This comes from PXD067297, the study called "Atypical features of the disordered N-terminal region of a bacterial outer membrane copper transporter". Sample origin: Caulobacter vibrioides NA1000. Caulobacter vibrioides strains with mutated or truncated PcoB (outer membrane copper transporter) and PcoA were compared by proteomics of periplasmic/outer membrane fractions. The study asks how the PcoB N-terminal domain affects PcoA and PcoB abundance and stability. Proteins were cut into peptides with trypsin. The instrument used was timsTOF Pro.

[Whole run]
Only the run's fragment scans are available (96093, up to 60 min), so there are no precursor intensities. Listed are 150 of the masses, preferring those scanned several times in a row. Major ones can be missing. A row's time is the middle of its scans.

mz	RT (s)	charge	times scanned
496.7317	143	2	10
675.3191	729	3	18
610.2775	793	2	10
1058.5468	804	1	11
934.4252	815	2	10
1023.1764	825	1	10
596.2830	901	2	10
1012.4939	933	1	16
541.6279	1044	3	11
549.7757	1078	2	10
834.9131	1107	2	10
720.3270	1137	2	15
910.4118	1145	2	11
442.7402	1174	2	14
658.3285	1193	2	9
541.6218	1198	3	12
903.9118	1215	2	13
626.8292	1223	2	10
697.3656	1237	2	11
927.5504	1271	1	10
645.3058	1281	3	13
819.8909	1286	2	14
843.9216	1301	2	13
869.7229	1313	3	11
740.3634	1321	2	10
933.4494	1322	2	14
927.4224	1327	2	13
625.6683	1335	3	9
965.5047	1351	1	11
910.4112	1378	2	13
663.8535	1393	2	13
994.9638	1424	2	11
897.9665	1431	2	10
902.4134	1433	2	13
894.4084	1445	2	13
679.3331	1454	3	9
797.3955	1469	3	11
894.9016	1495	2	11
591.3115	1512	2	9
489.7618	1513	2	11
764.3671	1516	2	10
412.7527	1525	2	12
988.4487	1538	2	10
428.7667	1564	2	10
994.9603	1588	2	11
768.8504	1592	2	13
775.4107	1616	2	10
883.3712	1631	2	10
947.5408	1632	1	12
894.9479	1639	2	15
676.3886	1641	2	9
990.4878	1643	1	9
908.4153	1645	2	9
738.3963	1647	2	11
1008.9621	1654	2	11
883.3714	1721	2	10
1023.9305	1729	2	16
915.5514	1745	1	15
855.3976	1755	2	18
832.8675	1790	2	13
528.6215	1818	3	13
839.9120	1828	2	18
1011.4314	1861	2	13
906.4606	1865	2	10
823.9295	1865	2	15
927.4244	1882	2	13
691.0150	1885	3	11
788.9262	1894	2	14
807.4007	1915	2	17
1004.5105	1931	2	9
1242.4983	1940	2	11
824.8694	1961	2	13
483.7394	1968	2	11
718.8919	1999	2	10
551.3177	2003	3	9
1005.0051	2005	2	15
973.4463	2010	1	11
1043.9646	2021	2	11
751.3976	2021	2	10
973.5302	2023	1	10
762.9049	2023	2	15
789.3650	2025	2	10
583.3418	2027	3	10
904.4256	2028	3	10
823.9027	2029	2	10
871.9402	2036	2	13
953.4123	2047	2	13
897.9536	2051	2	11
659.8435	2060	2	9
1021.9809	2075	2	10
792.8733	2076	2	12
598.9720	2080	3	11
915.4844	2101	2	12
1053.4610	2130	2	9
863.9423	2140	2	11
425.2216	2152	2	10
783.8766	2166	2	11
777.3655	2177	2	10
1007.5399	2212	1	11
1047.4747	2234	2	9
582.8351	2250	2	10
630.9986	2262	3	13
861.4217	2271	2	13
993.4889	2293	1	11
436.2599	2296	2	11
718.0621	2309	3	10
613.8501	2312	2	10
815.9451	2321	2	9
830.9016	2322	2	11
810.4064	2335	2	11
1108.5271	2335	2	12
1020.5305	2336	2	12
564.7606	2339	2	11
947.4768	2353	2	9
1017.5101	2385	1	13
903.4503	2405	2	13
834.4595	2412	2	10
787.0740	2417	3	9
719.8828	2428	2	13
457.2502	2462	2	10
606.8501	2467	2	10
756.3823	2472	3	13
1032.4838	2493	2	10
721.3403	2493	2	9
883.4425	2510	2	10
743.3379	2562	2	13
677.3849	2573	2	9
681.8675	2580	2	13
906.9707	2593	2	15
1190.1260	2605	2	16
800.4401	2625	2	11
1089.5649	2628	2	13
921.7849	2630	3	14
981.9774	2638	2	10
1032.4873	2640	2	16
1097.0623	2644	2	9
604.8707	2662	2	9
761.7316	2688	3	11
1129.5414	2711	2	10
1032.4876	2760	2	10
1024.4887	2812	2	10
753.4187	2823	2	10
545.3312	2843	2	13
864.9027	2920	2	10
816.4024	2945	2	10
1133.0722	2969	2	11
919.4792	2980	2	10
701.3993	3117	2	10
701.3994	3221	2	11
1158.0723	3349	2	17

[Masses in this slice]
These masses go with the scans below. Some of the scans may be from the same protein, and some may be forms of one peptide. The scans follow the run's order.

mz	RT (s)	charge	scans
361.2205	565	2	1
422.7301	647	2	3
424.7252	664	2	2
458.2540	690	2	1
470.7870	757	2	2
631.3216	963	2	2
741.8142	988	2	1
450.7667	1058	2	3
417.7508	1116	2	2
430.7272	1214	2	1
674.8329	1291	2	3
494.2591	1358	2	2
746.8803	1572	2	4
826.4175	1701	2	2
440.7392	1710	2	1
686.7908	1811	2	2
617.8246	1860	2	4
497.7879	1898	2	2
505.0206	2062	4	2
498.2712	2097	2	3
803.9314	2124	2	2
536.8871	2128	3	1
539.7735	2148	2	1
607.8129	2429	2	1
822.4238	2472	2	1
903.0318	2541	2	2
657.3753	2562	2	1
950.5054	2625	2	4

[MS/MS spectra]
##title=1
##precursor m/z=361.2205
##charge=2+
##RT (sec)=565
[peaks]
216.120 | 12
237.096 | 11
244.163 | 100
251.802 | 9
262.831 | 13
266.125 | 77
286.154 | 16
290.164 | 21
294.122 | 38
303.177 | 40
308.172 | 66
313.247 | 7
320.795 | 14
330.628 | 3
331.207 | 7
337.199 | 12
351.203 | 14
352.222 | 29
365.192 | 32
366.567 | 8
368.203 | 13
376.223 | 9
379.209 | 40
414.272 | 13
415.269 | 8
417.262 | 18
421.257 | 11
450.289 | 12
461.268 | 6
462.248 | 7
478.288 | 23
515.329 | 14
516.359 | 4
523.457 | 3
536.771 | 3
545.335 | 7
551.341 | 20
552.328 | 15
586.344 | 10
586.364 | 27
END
Matched peaks: y(2) = 244.163; y(4) = 414.272; b(3) = 308.172; b(4) = 379.209; b(3)-H2O = 290.164; p-H2O^2 = 352.222; internal-GHA = 266.125; internal-GHAV = 365.192
Call: IGHAVPK (prob. 75%)

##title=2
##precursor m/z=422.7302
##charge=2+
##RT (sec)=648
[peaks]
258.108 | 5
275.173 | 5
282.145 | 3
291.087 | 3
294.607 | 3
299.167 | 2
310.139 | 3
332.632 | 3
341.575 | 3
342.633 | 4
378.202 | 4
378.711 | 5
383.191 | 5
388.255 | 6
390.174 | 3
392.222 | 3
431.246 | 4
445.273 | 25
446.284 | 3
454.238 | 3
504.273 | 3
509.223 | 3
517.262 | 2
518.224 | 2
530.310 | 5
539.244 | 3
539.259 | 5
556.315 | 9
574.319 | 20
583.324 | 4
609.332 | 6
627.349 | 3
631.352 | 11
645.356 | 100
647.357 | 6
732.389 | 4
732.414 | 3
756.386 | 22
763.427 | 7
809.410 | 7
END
Matched peaks: y(3) = 275.173; y(4) = 388.255; y(5) = 445.273; y(6) = 574.319; y(7) = 645.356; y(7)-H2O = 627.349; y(8)-NH3 = 756.386; y(8)-H2O^2 = 378.202; internal-AEG = 258.108
Call: AQAEGLGAK (prob. 99%)

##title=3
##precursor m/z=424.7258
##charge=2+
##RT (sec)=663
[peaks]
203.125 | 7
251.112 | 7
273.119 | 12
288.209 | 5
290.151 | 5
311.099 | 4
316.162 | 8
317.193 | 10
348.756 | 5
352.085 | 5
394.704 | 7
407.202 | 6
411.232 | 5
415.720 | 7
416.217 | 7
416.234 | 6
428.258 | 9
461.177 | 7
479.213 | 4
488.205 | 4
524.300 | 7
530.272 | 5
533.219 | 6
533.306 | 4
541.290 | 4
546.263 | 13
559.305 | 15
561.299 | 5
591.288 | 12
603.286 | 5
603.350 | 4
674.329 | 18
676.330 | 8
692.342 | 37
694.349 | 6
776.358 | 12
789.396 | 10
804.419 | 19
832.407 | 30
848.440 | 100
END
Matched peaks: y(2) = 290.151; y(5) = 591.288; y(6) = 692.342; b(4) = 428.258; b(5) = 559.305; b(6) = 674.329; y(2)-NH3 = 273.119; y(4)-NH3 = 461.177; b(4)-NH3 = 411.232; b(5)-H2O = 541.290; p-H2O^2 = 415.720; p-NH3^2 = 416.217; p = 848.440
Call: RTIGMDR (prob. 98%)

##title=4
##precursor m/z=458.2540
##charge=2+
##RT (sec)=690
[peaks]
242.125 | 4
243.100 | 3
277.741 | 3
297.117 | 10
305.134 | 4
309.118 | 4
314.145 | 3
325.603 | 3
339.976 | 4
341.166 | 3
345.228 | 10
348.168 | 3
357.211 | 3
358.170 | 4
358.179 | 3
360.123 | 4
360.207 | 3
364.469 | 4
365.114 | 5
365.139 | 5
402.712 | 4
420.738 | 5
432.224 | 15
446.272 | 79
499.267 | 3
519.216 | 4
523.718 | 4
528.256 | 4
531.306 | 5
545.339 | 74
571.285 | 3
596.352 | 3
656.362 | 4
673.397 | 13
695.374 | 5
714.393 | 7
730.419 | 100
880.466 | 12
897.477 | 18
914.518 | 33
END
Matched peaks: y(3) = 345.228; y(4) = 446.272; y(5) = 545.339; y(6) = 673.397; y(7) = 730.419; b(6) = 571.285; y(8)-H2O^2 = 420.738; internal-QGQ = 314.145
Call: GQGQVTAVR (prob. 99%)

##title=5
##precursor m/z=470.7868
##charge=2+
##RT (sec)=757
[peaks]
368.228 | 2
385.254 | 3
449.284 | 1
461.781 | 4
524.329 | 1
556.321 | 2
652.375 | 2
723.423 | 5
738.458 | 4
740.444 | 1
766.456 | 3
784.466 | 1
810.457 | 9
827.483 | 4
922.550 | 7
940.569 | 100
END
Matched peaks: y(3) = 385.254; y(6) = 740.444; y(7) = 827.483; b(5) = 556.321; b(7) = 766.456; y(3)-NH3 = 368.228; y(4)-NH3 = 524.329; y(6)-NH3 = 723.423; y(7)-NH3 = 810.457; a(7) = 738.458; p-H2O^2 = 461.781; p = 940.569
Call: ISAQRPLR (prob. 99%)

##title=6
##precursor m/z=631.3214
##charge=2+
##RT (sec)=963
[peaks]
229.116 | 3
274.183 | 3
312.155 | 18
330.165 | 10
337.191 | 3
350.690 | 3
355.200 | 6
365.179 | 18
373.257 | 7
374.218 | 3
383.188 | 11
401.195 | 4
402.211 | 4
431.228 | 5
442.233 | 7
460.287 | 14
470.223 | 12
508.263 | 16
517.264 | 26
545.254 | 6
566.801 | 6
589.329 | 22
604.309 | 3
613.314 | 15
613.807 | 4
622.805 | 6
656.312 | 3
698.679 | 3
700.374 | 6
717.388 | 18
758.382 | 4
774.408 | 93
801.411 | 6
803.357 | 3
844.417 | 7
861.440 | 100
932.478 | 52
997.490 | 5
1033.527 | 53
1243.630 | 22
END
Matched peaks: y(2) = 274.183; y(3) = 373.257; y(4) = 460.287; y(5) = 589.329; y(6) = 717.388; y(7) = 774.408; y(8) = 861.440; y(8)^2 = 431.228; y(9) = 932.478; y(10) = 1033.527; y(10)^2 = 517.264; y(11)^2 = 566.801; b(2) = 229.116; b(3) = 330.165; b(6) = 545.254; y(8)-NH3 = 844.417; y(10)-H2O^2 = 508.263; b(3)-H2O = 312.155; b(4)-H2O = 383.188; b(5)-H2O = 470.223; p-NH3^2 = 622.805
Call: EVTASGQESVVR (prob. 99%)

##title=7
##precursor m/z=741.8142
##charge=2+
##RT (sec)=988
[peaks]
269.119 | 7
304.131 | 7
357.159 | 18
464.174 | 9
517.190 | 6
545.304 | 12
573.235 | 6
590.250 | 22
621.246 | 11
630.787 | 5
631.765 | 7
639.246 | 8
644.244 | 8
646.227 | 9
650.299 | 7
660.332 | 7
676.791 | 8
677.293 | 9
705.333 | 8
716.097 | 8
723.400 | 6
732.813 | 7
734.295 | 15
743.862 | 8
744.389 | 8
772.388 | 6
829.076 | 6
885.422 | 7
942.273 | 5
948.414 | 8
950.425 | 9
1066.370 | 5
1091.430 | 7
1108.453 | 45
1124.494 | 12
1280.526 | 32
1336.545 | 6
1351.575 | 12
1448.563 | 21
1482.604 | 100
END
Matched peaks: y(4) = 545.304; y(5) = 660.332; y(7) = 948.414; y(8) = 1108.453; y(9)^2 = 590.250; y(10) = 1280.526; y(11) = 1351.575; b(3) = 304.131; b(9) = 1066.370; y(8)-NH3 = 1091.430; y(10)-H2O^2 = 631.765; b(4)-H2O = 357.159; b(5)-H2O = 517.190; b(6)-NH3 = 646.227; p-H2O^2 = 732.813; p = 1482.604
Call: MATAC(+57.02)QC(+57.02)DQELR (prob. 99%)

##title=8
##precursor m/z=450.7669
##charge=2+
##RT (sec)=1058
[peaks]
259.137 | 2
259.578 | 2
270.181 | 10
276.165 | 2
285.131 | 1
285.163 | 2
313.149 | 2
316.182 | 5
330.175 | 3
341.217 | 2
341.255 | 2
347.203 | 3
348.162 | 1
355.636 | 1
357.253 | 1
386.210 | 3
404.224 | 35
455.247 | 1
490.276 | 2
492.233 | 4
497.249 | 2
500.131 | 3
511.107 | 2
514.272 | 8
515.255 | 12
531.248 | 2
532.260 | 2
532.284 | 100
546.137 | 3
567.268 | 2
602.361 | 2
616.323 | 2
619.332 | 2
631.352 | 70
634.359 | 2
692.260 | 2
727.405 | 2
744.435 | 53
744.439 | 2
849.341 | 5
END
Matched peaks: y(2) = 276.165; y(3) = 347.203; y(4) = 404.224; y(5) = 532.284; y(6) = 631.352; y(6)^2 = 316.182; y(7) = 744.435; b(3) = 270.181; y(2)-NH3 = 259.137; y(3)-NH3 = 330.175; y(4)-H2O = 386.210; y(5)-H2O = 514.272; y(5)-NH3 = 515.255; y(7)-NH3 = 727.405; internal-LVQ = 341.217
Call: GVLVQGATR (prob. 99%)

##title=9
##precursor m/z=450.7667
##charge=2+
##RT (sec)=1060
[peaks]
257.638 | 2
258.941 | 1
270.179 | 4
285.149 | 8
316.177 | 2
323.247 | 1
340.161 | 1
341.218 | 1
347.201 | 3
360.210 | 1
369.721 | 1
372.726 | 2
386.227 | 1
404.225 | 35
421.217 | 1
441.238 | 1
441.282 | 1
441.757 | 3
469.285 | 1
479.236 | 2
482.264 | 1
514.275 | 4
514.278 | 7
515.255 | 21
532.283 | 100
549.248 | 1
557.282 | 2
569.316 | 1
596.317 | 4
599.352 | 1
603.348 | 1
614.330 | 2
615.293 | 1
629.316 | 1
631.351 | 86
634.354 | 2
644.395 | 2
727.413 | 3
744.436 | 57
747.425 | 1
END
Same precursor as scan 8 and at about the same time. The peaks in common include scan 8's b(3), y(3), y(4), y(5), y(6), y(6)^2 and y(7).
Matched peaks: y(3) = 347.201; y(4) = 404.225; y(5) = 532.283; y(6) = 631.351; y(6)^2 = 316.177; y(7) = 744.436; y(7)^2 = 372.726; b(3) = 270.179; y(5)-H2O = 514.275; y(5)-NH3 = 515.255; y(5)-H2O^2 = 257.638; y(6)-NH3 = 614.330; y(7)-NH3 = 727.413; p-H2O^2 = 441.757; internal-LVQ = 341.218
Call: GVLVQGATR (prob. 99%)

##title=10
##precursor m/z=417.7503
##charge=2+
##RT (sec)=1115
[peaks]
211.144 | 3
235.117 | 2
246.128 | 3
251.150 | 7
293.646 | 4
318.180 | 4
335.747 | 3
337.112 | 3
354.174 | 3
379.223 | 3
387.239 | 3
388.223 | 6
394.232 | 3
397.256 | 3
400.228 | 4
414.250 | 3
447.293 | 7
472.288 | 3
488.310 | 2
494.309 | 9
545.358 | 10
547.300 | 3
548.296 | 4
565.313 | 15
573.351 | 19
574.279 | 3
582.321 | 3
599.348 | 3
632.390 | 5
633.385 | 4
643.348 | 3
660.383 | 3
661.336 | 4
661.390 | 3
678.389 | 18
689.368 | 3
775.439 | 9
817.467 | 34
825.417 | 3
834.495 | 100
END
Matched peaks: y(5) = 565.313; y(6) = 678.389; b(5) = 573.351; b(6) = 660.383; y(5)-H2O = 547.300; b(6)-NH3 = 643.348; a(5) = 545.358; a(6) = 632.390; p = 834.495
Call: RLGFVSR (prob. 85%); or RLVFGSR (prob. 5%)
Another sequence also explains some of the peaks.

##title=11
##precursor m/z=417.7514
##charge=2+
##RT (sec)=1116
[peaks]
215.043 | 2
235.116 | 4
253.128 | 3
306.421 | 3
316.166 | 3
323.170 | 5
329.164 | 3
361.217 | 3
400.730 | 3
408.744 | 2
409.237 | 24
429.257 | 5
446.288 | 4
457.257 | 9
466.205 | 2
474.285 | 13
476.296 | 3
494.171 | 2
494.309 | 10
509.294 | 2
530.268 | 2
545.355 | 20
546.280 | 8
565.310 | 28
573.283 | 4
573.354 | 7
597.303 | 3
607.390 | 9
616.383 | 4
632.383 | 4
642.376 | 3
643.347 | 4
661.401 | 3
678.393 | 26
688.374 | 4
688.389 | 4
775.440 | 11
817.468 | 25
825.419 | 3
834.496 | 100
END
Same precursor as scan 10 and at about the same time. Recurring here: scan 10's b(5), y(5) and y(6).
Matched peaks: y(3) = 361.217; y(5) = 565.310; y(6) = 678.393; b(4) = 474.285; b(5) = 573.354; b(4)-NH3 = 457.257; b(6)-H2O = 642.376; b(6)-NH3 = 643.347; a(4) = 446.288; a(5) = 545.355; p-H2O^2 = 408.744; p-NH3^2 = 409.237; p = 834.496
Call: RLGFVSR (prob. 95%)

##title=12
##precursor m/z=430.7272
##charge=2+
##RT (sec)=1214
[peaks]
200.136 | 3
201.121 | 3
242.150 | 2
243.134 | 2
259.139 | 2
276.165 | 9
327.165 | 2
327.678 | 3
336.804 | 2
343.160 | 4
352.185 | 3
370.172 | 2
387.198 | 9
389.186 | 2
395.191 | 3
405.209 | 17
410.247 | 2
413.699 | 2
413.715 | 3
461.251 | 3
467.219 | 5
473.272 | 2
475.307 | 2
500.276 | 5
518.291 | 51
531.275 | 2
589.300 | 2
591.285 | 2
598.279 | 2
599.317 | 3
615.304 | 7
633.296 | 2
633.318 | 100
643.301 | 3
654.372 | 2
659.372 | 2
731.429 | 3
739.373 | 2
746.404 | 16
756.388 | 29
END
Matched peaks: y(2) = 276.165; y(3) = 405.209; y(4) = 518.291; y(5) = 633.318; y(6) = 746.404; b(3) = 343.160; y(2)-NH3 = 259.139; y(3)-H2O = 387.198; y(4)-H2O = 500.276; y(5)-H2O = 615.304; a(2) = 200.136; internal-IE = 243.134
Call: NLDIETR (prob. 99%)

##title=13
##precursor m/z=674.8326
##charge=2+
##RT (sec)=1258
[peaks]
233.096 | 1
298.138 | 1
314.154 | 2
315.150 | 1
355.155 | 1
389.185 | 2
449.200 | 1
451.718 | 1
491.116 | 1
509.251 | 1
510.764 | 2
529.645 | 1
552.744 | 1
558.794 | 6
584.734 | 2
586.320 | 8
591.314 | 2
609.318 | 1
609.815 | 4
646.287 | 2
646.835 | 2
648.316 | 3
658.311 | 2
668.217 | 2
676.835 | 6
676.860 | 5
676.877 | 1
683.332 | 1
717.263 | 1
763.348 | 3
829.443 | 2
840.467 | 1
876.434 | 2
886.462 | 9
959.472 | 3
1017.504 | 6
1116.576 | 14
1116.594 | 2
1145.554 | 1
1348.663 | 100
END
Matched peaks: y(6) = 586.320; y(8) = 829.443; y(9) = 886.462; y(10) = 1017.504; y(10)^2 = 509.251; y(11) = 1116.576; y(11)^2 = 558.794; y(12)^2 = 609.318; b(2) = 233.096; b(6) = 648.316; b(7) = 763.348; b(9) = 959.472; y(7)-H2O = 683.332; b(3)-H2O = 314.154; p = 1348.663; internal-TVMG = 389.185
Call: MTVMGKDPVGEGK (prob. 99%)

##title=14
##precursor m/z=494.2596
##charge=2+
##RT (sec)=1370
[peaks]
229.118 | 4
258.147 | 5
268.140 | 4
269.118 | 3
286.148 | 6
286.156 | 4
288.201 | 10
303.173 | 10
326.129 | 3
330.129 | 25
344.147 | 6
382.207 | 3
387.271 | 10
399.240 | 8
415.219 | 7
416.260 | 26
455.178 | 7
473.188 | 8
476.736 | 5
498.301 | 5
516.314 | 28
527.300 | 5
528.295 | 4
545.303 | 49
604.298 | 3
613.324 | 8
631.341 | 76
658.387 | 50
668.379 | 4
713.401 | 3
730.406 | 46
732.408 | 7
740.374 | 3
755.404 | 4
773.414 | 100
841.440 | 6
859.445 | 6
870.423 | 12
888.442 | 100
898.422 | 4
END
Matched peaks: y(3) = 416.260; y(4) = 545.303; y(5) = 658.387; y(6) = 773.414; y(7) = 888.442; b(3) = 330.129; y(2)-NH3 = 286.148; y(6)-H2O = 755.404; y(7)-H2O = 870.423; internal-DL = 229.118; internal-DDL = 344.147
Call: VDDLELQR (prob. 99%)
Probably co-isolated: EEVDEVIR/2 at m/z 494.75, with y(2) = 288.201; y(3) = 387.271; b(4) = 473.188; y(4) = 516.314; y(5) = 631.341; y(6) = 730.406; y(7) = 859.445

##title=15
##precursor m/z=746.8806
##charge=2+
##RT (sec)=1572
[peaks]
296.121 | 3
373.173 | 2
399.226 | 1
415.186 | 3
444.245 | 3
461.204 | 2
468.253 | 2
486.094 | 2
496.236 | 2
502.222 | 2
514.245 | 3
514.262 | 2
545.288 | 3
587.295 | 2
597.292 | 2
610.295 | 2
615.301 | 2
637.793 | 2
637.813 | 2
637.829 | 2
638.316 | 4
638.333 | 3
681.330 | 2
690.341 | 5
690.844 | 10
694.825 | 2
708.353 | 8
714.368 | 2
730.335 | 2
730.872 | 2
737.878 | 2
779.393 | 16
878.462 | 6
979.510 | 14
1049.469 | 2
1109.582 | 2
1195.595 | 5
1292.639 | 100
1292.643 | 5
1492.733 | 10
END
Matched peaks: y(4) = 444.245; y(5) = 545.288; y(6) = 708.353; y(7) = 779.393; y(8) = 878.462; y(9) = 979.510; y(11) = 1195.595; y(12) = 1292.639; y(13)^2 = 690.341; b(5) = 514.245; b(6) = 615.301; b(7) = 714.368; y(12)-H2O^2 = 637.813; y(12)-NH3^2 = 638.316; y(13)-H2O^2 = 681.330; b(5)-H2O = 496.236; b(6)-H2O = 597.292; p-H2O^2 = 737.878; internal-PSET = 415.186
Call: ISPSETVAYTAEPK (prob. 99%)

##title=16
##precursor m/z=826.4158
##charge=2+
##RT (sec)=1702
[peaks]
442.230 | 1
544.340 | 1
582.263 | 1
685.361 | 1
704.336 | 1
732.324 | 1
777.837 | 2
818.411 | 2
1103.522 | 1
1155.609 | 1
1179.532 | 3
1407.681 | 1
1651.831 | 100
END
Matched peaks: y(5) = 544.340; b(11) = 1179.532; p = 1651.831
Call: EREGYGETSVANLVK (prob. 60%)

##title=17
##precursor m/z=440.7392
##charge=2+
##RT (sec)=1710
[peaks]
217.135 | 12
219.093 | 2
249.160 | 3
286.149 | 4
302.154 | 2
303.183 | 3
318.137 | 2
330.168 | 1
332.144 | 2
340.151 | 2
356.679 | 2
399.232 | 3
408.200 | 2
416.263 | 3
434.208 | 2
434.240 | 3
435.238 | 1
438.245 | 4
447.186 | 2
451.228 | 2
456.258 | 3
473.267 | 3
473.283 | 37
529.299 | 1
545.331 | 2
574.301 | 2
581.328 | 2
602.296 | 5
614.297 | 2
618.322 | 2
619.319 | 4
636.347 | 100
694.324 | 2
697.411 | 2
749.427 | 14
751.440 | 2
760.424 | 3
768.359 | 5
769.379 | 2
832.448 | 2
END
Matched peaks: y(3) = 303.183; y(4) = 416.263; y(5) = 473.283; y(6) = 636.347; y(7) = 749.427; b(3) = 408.200; y(3)-NH3 = 286.149; y(4)-NH3 = 399.232; y(5)-NH3 = 456.258; y(6)-NH3 = 619.319; a(2) = 217.135
Call: MIYGLGAR (prob. 99%)

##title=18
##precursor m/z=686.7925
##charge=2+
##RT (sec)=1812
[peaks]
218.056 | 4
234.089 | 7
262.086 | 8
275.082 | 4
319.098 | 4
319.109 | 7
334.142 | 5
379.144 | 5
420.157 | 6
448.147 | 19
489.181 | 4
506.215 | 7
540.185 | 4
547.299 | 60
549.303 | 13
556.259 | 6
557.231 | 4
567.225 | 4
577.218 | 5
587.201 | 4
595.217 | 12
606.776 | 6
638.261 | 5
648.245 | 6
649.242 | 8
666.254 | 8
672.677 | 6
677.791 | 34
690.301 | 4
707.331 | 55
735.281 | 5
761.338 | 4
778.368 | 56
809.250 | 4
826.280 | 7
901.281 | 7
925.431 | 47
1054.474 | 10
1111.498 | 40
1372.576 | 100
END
Matched peaks: y(4) = 547.299; y(5) = 707.331; y(6) = 778.368; y(7) = 925.431; y(8) = 1054.474; y(9) = 1111.498; y(9)^2 = 556.259; y(10)^2 = 606.776; b(2) = 262.086; b(3) = 319.109; b(4) = 448.147; b(5) = 595.217; b(6) = 666.254; b(7) = 826.280; y(5)-NH3 = 690.301; y(6)-NH3 = 761.338; b(5)-H2O = 577.218; b(6)-H2O = 648.245; a(2) = 234.089; a(4) = 420.157; a(5) = 567.225; a(6) = 638.261; p-H2O^2 = 677.791; p = 1372.576; internal-GEF = 334.142; internal-FAC(+57.02) = 379.144
Call: C(+57.02)TGEFAC(+57.02)PFQR (prob. 99%)

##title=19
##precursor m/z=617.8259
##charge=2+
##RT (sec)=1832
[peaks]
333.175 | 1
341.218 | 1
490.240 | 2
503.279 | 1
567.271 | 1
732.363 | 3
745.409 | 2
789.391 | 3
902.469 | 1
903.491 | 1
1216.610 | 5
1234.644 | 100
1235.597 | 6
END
Matched peaks: y(3) = 333.175; y(5) = 503.279; y(7) = 745.409; b(4) = 490.240; b(6) = 732.363; b(7) = 789.391; b(8) = 902.469; p = 1234.644
Call: RAFDIEGLGEK (prob. 90%)

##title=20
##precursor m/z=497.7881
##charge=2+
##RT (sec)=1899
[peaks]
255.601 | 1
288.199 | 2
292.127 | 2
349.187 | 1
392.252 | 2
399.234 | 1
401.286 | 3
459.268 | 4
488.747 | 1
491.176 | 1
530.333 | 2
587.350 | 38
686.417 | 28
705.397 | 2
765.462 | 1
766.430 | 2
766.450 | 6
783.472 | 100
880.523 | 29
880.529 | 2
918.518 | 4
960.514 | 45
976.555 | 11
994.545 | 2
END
Matched peaks: y(2) = 288.199; y(3) = 401.286; y(4) = 530.333; y(5) = 587.350; y(6) = 686.417; y(7) = 783.472; y(8) = 880.523; y(7)-H2O = 765.462; y(7)-NH3 = 766.450; b(3)-NH3 = 292.127
Call: NPPVGELLR (prob. 99%)

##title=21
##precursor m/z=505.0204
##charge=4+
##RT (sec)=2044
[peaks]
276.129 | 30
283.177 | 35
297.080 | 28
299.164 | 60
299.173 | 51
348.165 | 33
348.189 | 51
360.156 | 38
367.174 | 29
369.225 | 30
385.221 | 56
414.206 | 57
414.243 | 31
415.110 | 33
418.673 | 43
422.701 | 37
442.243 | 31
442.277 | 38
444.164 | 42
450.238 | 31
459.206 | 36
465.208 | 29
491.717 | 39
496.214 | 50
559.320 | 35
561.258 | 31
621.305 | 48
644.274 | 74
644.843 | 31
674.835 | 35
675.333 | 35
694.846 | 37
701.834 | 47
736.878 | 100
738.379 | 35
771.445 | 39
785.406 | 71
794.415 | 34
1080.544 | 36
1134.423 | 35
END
Matched peaks: no ion series assigned
Call: no peptide assigned

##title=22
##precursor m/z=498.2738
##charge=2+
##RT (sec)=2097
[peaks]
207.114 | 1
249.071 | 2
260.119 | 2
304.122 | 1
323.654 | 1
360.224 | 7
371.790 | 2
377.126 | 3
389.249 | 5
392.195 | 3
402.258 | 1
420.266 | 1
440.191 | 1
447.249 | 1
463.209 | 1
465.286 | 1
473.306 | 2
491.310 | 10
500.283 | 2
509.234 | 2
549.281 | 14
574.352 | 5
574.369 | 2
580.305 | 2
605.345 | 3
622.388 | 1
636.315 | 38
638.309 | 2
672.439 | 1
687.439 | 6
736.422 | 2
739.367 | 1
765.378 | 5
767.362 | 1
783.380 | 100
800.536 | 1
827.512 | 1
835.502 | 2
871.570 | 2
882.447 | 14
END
Matched peaks: y(3) = 389.249; y(4) = 549.281; y(5) = 636.315; y(6) = 783.380; y(6)^2 = 392.195; y(7) = 882.447; b(3) = 360.224; y(6)-H2O = 765.378
Call: LVFSC(+57.02)LTR (prob. 99%)

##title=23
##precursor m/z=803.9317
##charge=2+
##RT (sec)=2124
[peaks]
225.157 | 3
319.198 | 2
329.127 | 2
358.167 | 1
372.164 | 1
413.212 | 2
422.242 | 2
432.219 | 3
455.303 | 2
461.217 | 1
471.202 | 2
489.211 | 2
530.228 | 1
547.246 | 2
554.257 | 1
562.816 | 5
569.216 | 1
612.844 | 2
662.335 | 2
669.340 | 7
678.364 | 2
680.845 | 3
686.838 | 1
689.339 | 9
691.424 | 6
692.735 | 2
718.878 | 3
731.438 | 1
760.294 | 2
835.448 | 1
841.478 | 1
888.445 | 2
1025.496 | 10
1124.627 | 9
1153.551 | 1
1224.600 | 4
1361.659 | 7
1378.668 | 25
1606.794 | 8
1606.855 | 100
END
Matched peaks: y(4) = 432.219; y(5) = 547.246; y(8) = 888.445; y(9) = 1025.496; y(10) = 1153.551; y(11) = 1224.600; y(12)^2 = 669.340; y(13)^2 = 718.878; y(5)-NH3 = 530.228; p = 1606.855
Call: GIVIAQHDLLDEAGR (prob. 90%)

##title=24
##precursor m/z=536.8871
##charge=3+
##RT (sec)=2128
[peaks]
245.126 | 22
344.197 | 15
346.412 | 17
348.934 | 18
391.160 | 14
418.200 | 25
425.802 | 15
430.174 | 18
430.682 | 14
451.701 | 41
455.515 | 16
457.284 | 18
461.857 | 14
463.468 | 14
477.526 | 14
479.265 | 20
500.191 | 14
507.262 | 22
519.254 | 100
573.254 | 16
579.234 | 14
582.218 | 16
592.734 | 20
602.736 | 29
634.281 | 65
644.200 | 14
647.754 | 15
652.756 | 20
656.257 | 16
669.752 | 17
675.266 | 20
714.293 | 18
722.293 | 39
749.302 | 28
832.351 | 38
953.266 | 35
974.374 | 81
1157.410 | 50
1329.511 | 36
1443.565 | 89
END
Matched peaks: no ion series assigned
Call: no confident match

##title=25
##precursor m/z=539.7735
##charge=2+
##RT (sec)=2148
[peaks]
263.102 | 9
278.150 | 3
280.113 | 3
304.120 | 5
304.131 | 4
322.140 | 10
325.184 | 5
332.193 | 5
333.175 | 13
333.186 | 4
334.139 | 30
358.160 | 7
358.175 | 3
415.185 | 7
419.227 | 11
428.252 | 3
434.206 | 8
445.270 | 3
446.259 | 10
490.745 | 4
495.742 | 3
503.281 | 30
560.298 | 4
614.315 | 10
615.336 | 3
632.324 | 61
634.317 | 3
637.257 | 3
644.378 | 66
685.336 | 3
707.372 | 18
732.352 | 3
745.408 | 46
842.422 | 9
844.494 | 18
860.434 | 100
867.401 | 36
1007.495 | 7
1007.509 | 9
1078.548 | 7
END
Relative to scan 19, this peptide measures about 156.10 Da lighter. The peaks in common include that scan's y(3), y(5) and y(7). Shifted by that mass: scan 19's b(4) to 334.139 (b(3) here).
Matched peaks: y(3) = 333.175; y(4) = 446.259; y(5) = 503.281; y(6) = 632.324; y(7) = 745.408; y(8) = 860.434; y(9) = 1007.509; b(3) = 334.139; y(4)-H2O = 428.252; y(6)-H2O = 614.315; y(8)-H2O = 842.422; y(9)-NH3^2 = 495.742; internal-FD = 263.102; internal-DIE = 358.160
Call: AFDIEGLGEK (prob. 99%)

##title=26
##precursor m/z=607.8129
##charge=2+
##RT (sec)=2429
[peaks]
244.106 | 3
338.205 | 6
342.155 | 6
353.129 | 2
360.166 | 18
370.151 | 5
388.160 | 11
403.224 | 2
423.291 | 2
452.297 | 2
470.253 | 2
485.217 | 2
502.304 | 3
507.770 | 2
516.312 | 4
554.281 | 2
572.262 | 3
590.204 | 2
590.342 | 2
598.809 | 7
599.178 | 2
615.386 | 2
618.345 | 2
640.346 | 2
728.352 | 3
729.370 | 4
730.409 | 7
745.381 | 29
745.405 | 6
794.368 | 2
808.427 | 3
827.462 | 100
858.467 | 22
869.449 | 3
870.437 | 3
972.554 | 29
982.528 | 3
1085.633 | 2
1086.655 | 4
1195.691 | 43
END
Matched peaks: y(3) = 403.224; y(4) = 516.312; y(5) = 615.386; y(6) = 730.409; y(7) = 827.462; b(4) = 388.160; b(5) = 485.217; b(4)-H2O = 370.151; b(8)-H2O = 794.368; a(4) = 360.166; p-H2O^2 = 598.809; internal-GW = 244.106; internal-PDVIE = 554.281
Call: GSGWPDVIEVR (prob. 99%)

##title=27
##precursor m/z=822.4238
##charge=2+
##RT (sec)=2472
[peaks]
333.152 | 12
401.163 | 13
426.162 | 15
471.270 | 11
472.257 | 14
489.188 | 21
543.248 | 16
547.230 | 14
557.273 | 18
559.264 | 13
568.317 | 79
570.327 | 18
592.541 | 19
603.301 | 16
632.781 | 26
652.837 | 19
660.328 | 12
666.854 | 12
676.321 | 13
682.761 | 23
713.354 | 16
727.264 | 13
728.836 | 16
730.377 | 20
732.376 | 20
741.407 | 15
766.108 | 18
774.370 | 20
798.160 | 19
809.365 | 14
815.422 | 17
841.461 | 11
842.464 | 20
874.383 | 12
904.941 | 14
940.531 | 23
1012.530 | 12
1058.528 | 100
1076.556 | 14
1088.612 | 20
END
Matched peaks: y(4) = 471.270; y(5) = 568.317; y(8) = 841.461; y(9) = 940.531; y(13)^2 = 730.377; b(5) = 557.273; b(10) = 1076.556; b(10)-H2O = 1058.528
Call: LAEWGFVTTAPPAQR (prob. 90%)

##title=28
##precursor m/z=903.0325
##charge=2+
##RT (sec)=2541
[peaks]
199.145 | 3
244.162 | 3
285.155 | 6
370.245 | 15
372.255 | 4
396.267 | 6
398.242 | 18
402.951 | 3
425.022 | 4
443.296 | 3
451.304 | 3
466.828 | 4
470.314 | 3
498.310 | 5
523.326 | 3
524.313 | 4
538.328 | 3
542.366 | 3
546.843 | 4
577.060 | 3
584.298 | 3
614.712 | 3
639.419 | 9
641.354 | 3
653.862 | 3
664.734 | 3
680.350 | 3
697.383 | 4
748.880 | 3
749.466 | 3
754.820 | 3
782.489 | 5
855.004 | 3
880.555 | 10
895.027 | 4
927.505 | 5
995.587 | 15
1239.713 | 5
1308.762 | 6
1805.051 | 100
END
Matched peaks: y(2) = 244.162; y(3) = 372.255; y(4) = 443.296; y(5) = 542.366; y(6) = 639.419; y(8) = 880.555; y(9) = 995.587; y(12) = 1308.762; b(3) = 285.155; b(4) = 398.242; b(7) = 697.383; b(7)-NH3 = 680.350; a(4) = 370.245; p = 1805.051
Call: VANLVAELDIQPVAKPK (prob. 99%)

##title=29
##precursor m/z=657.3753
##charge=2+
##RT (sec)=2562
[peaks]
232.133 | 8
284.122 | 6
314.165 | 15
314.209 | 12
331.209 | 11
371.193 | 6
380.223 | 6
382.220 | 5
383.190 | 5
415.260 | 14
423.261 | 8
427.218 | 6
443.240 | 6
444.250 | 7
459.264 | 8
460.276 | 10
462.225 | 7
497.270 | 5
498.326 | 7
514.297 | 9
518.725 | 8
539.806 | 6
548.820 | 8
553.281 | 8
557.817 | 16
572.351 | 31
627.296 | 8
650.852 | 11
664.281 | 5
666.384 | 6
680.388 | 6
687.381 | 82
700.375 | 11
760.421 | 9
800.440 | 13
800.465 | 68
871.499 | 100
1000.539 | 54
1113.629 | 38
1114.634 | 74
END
Matched peaks: y(3) = 331.209; y(4) = 459.264; y(5) = 572.351; y(6) = 687.381; y(7) = 800.465; y(8) = 871.499; y(9) = 1000.539; y(10) = 1113.629; b(3) = 314.209
Call: TVLEAIDLQVGR (prob. 99%)

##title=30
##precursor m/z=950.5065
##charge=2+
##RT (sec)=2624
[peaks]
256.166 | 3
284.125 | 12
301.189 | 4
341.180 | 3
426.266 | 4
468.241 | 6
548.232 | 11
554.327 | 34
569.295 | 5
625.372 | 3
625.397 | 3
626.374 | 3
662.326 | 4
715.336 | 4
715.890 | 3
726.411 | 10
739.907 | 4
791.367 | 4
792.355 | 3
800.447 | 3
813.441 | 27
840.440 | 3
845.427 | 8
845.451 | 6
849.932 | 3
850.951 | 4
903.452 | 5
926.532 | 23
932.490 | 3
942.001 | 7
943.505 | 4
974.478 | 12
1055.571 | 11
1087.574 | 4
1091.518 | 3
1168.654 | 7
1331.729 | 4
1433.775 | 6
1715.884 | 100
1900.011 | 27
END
Matched peaks: y(3) = 301.189; y(6) = 554.327; y(7) = 625.372; y(8) = 726.411; y(9) = 813.441; y(10) = 926.532; y(11) = 1055.571; y(12) = 1168.654; y(13) = 1331.729; y(17) = 1715.884; b(5) = 468.241; b(6) = 569.295; b(8) = 845.451; b(9) = 974.478; b(10) = 1087.574; y(17)-NH3^2 = 849.932; p-NH3^2 = 942.001; p = 1900.011; internal-PGE = 284.125; internal-PGETY = 548.232
Call: ALPGETYLELSTAPGVGPK (prob. 99%)

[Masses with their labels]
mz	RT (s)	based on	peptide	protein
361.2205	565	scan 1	IGHAVPK (uncertain)	ligA, if the peptide is right
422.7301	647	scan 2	AQAEGLGAK	ligA
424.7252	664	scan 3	RTIGMDR	ligA
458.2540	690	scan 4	GQGQVTAVR	divJ
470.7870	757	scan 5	ISAQRPLR	ligA
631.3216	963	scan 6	EVTASGQESVVR	ligA
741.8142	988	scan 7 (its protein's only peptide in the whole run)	MATAC(+57.02)QC(+57.02)DQELR	Transcription initiation protein (A0A0H3C9H9) (rests on one peptide)
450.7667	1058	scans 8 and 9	GVLVQGATR	ligA
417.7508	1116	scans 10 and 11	RLGFVSR	ligA
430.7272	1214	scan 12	NLDIETR	ligA
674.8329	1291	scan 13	MTVMGKDPVGEGK	Hot dog superfamily protein (A0A0H3C5E6)
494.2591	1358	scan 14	VDDLELQR	ligA
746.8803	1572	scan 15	ISPSETVAYTAEPK	ligA
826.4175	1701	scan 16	EREGYGETSVANLVK (uncertain)	ligA, if the peptide is right
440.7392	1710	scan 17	MIYGLGAR	ligA
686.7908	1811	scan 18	C(+57.02)TGEFAC(+57.02)PFQR	ligA
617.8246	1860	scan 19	RAFDIEGLGEK	ligA
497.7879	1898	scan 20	NPPVGELLR	Hot dog superfamily protein (A0A0H3C5E6)
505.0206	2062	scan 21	unlabelled	-
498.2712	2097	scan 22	LVFSC(+57.02)LTR	Hot dog superfamily protein (A0A0H3C5E6)
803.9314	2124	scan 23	GIVIAQHDLLDEAGR	Hot dog superfamily protein (A0A0H3C5E6)
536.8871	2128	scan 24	unlabelled	-
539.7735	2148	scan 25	AFDIEGLGEK	ligA
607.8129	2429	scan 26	GSGWPDVIEVR	ligA
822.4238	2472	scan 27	LAEWGFVTTAPPAQR	ligA
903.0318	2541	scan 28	VANLVAELDIQPVAKPK	ligA
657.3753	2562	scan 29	TVLEAIDLQVGR	ligA
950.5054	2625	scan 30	ALPGETYLELSTAPGVGPK	ligA

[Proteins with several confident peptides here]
- Scans 2, 3, 5, 6, 8, 9, 10, 11, 12, 14, 15, 17, 18, 19, 25, 26, 27, 28, 29 and 30: 18 peptides of DNA ligase (ligA, B8H5Y7). These scans cover residues 52-58, 114-127, 140-148, 173-183, 226-233, 257-271, 303-317, 334-345, 432-443, 445-455, 466-476, 528-542, 572-590, 689-705 and 731-739 of its 783 residues. Scans 1 and 16 may belong here too.
- Scans 13, 20, 22 and 23: 4 peptides of Hot dog superfamily protein (CCNA_00216, A0A0H3C5E6). These scans cover residues 79-87 and 90-125 of its 130 residues.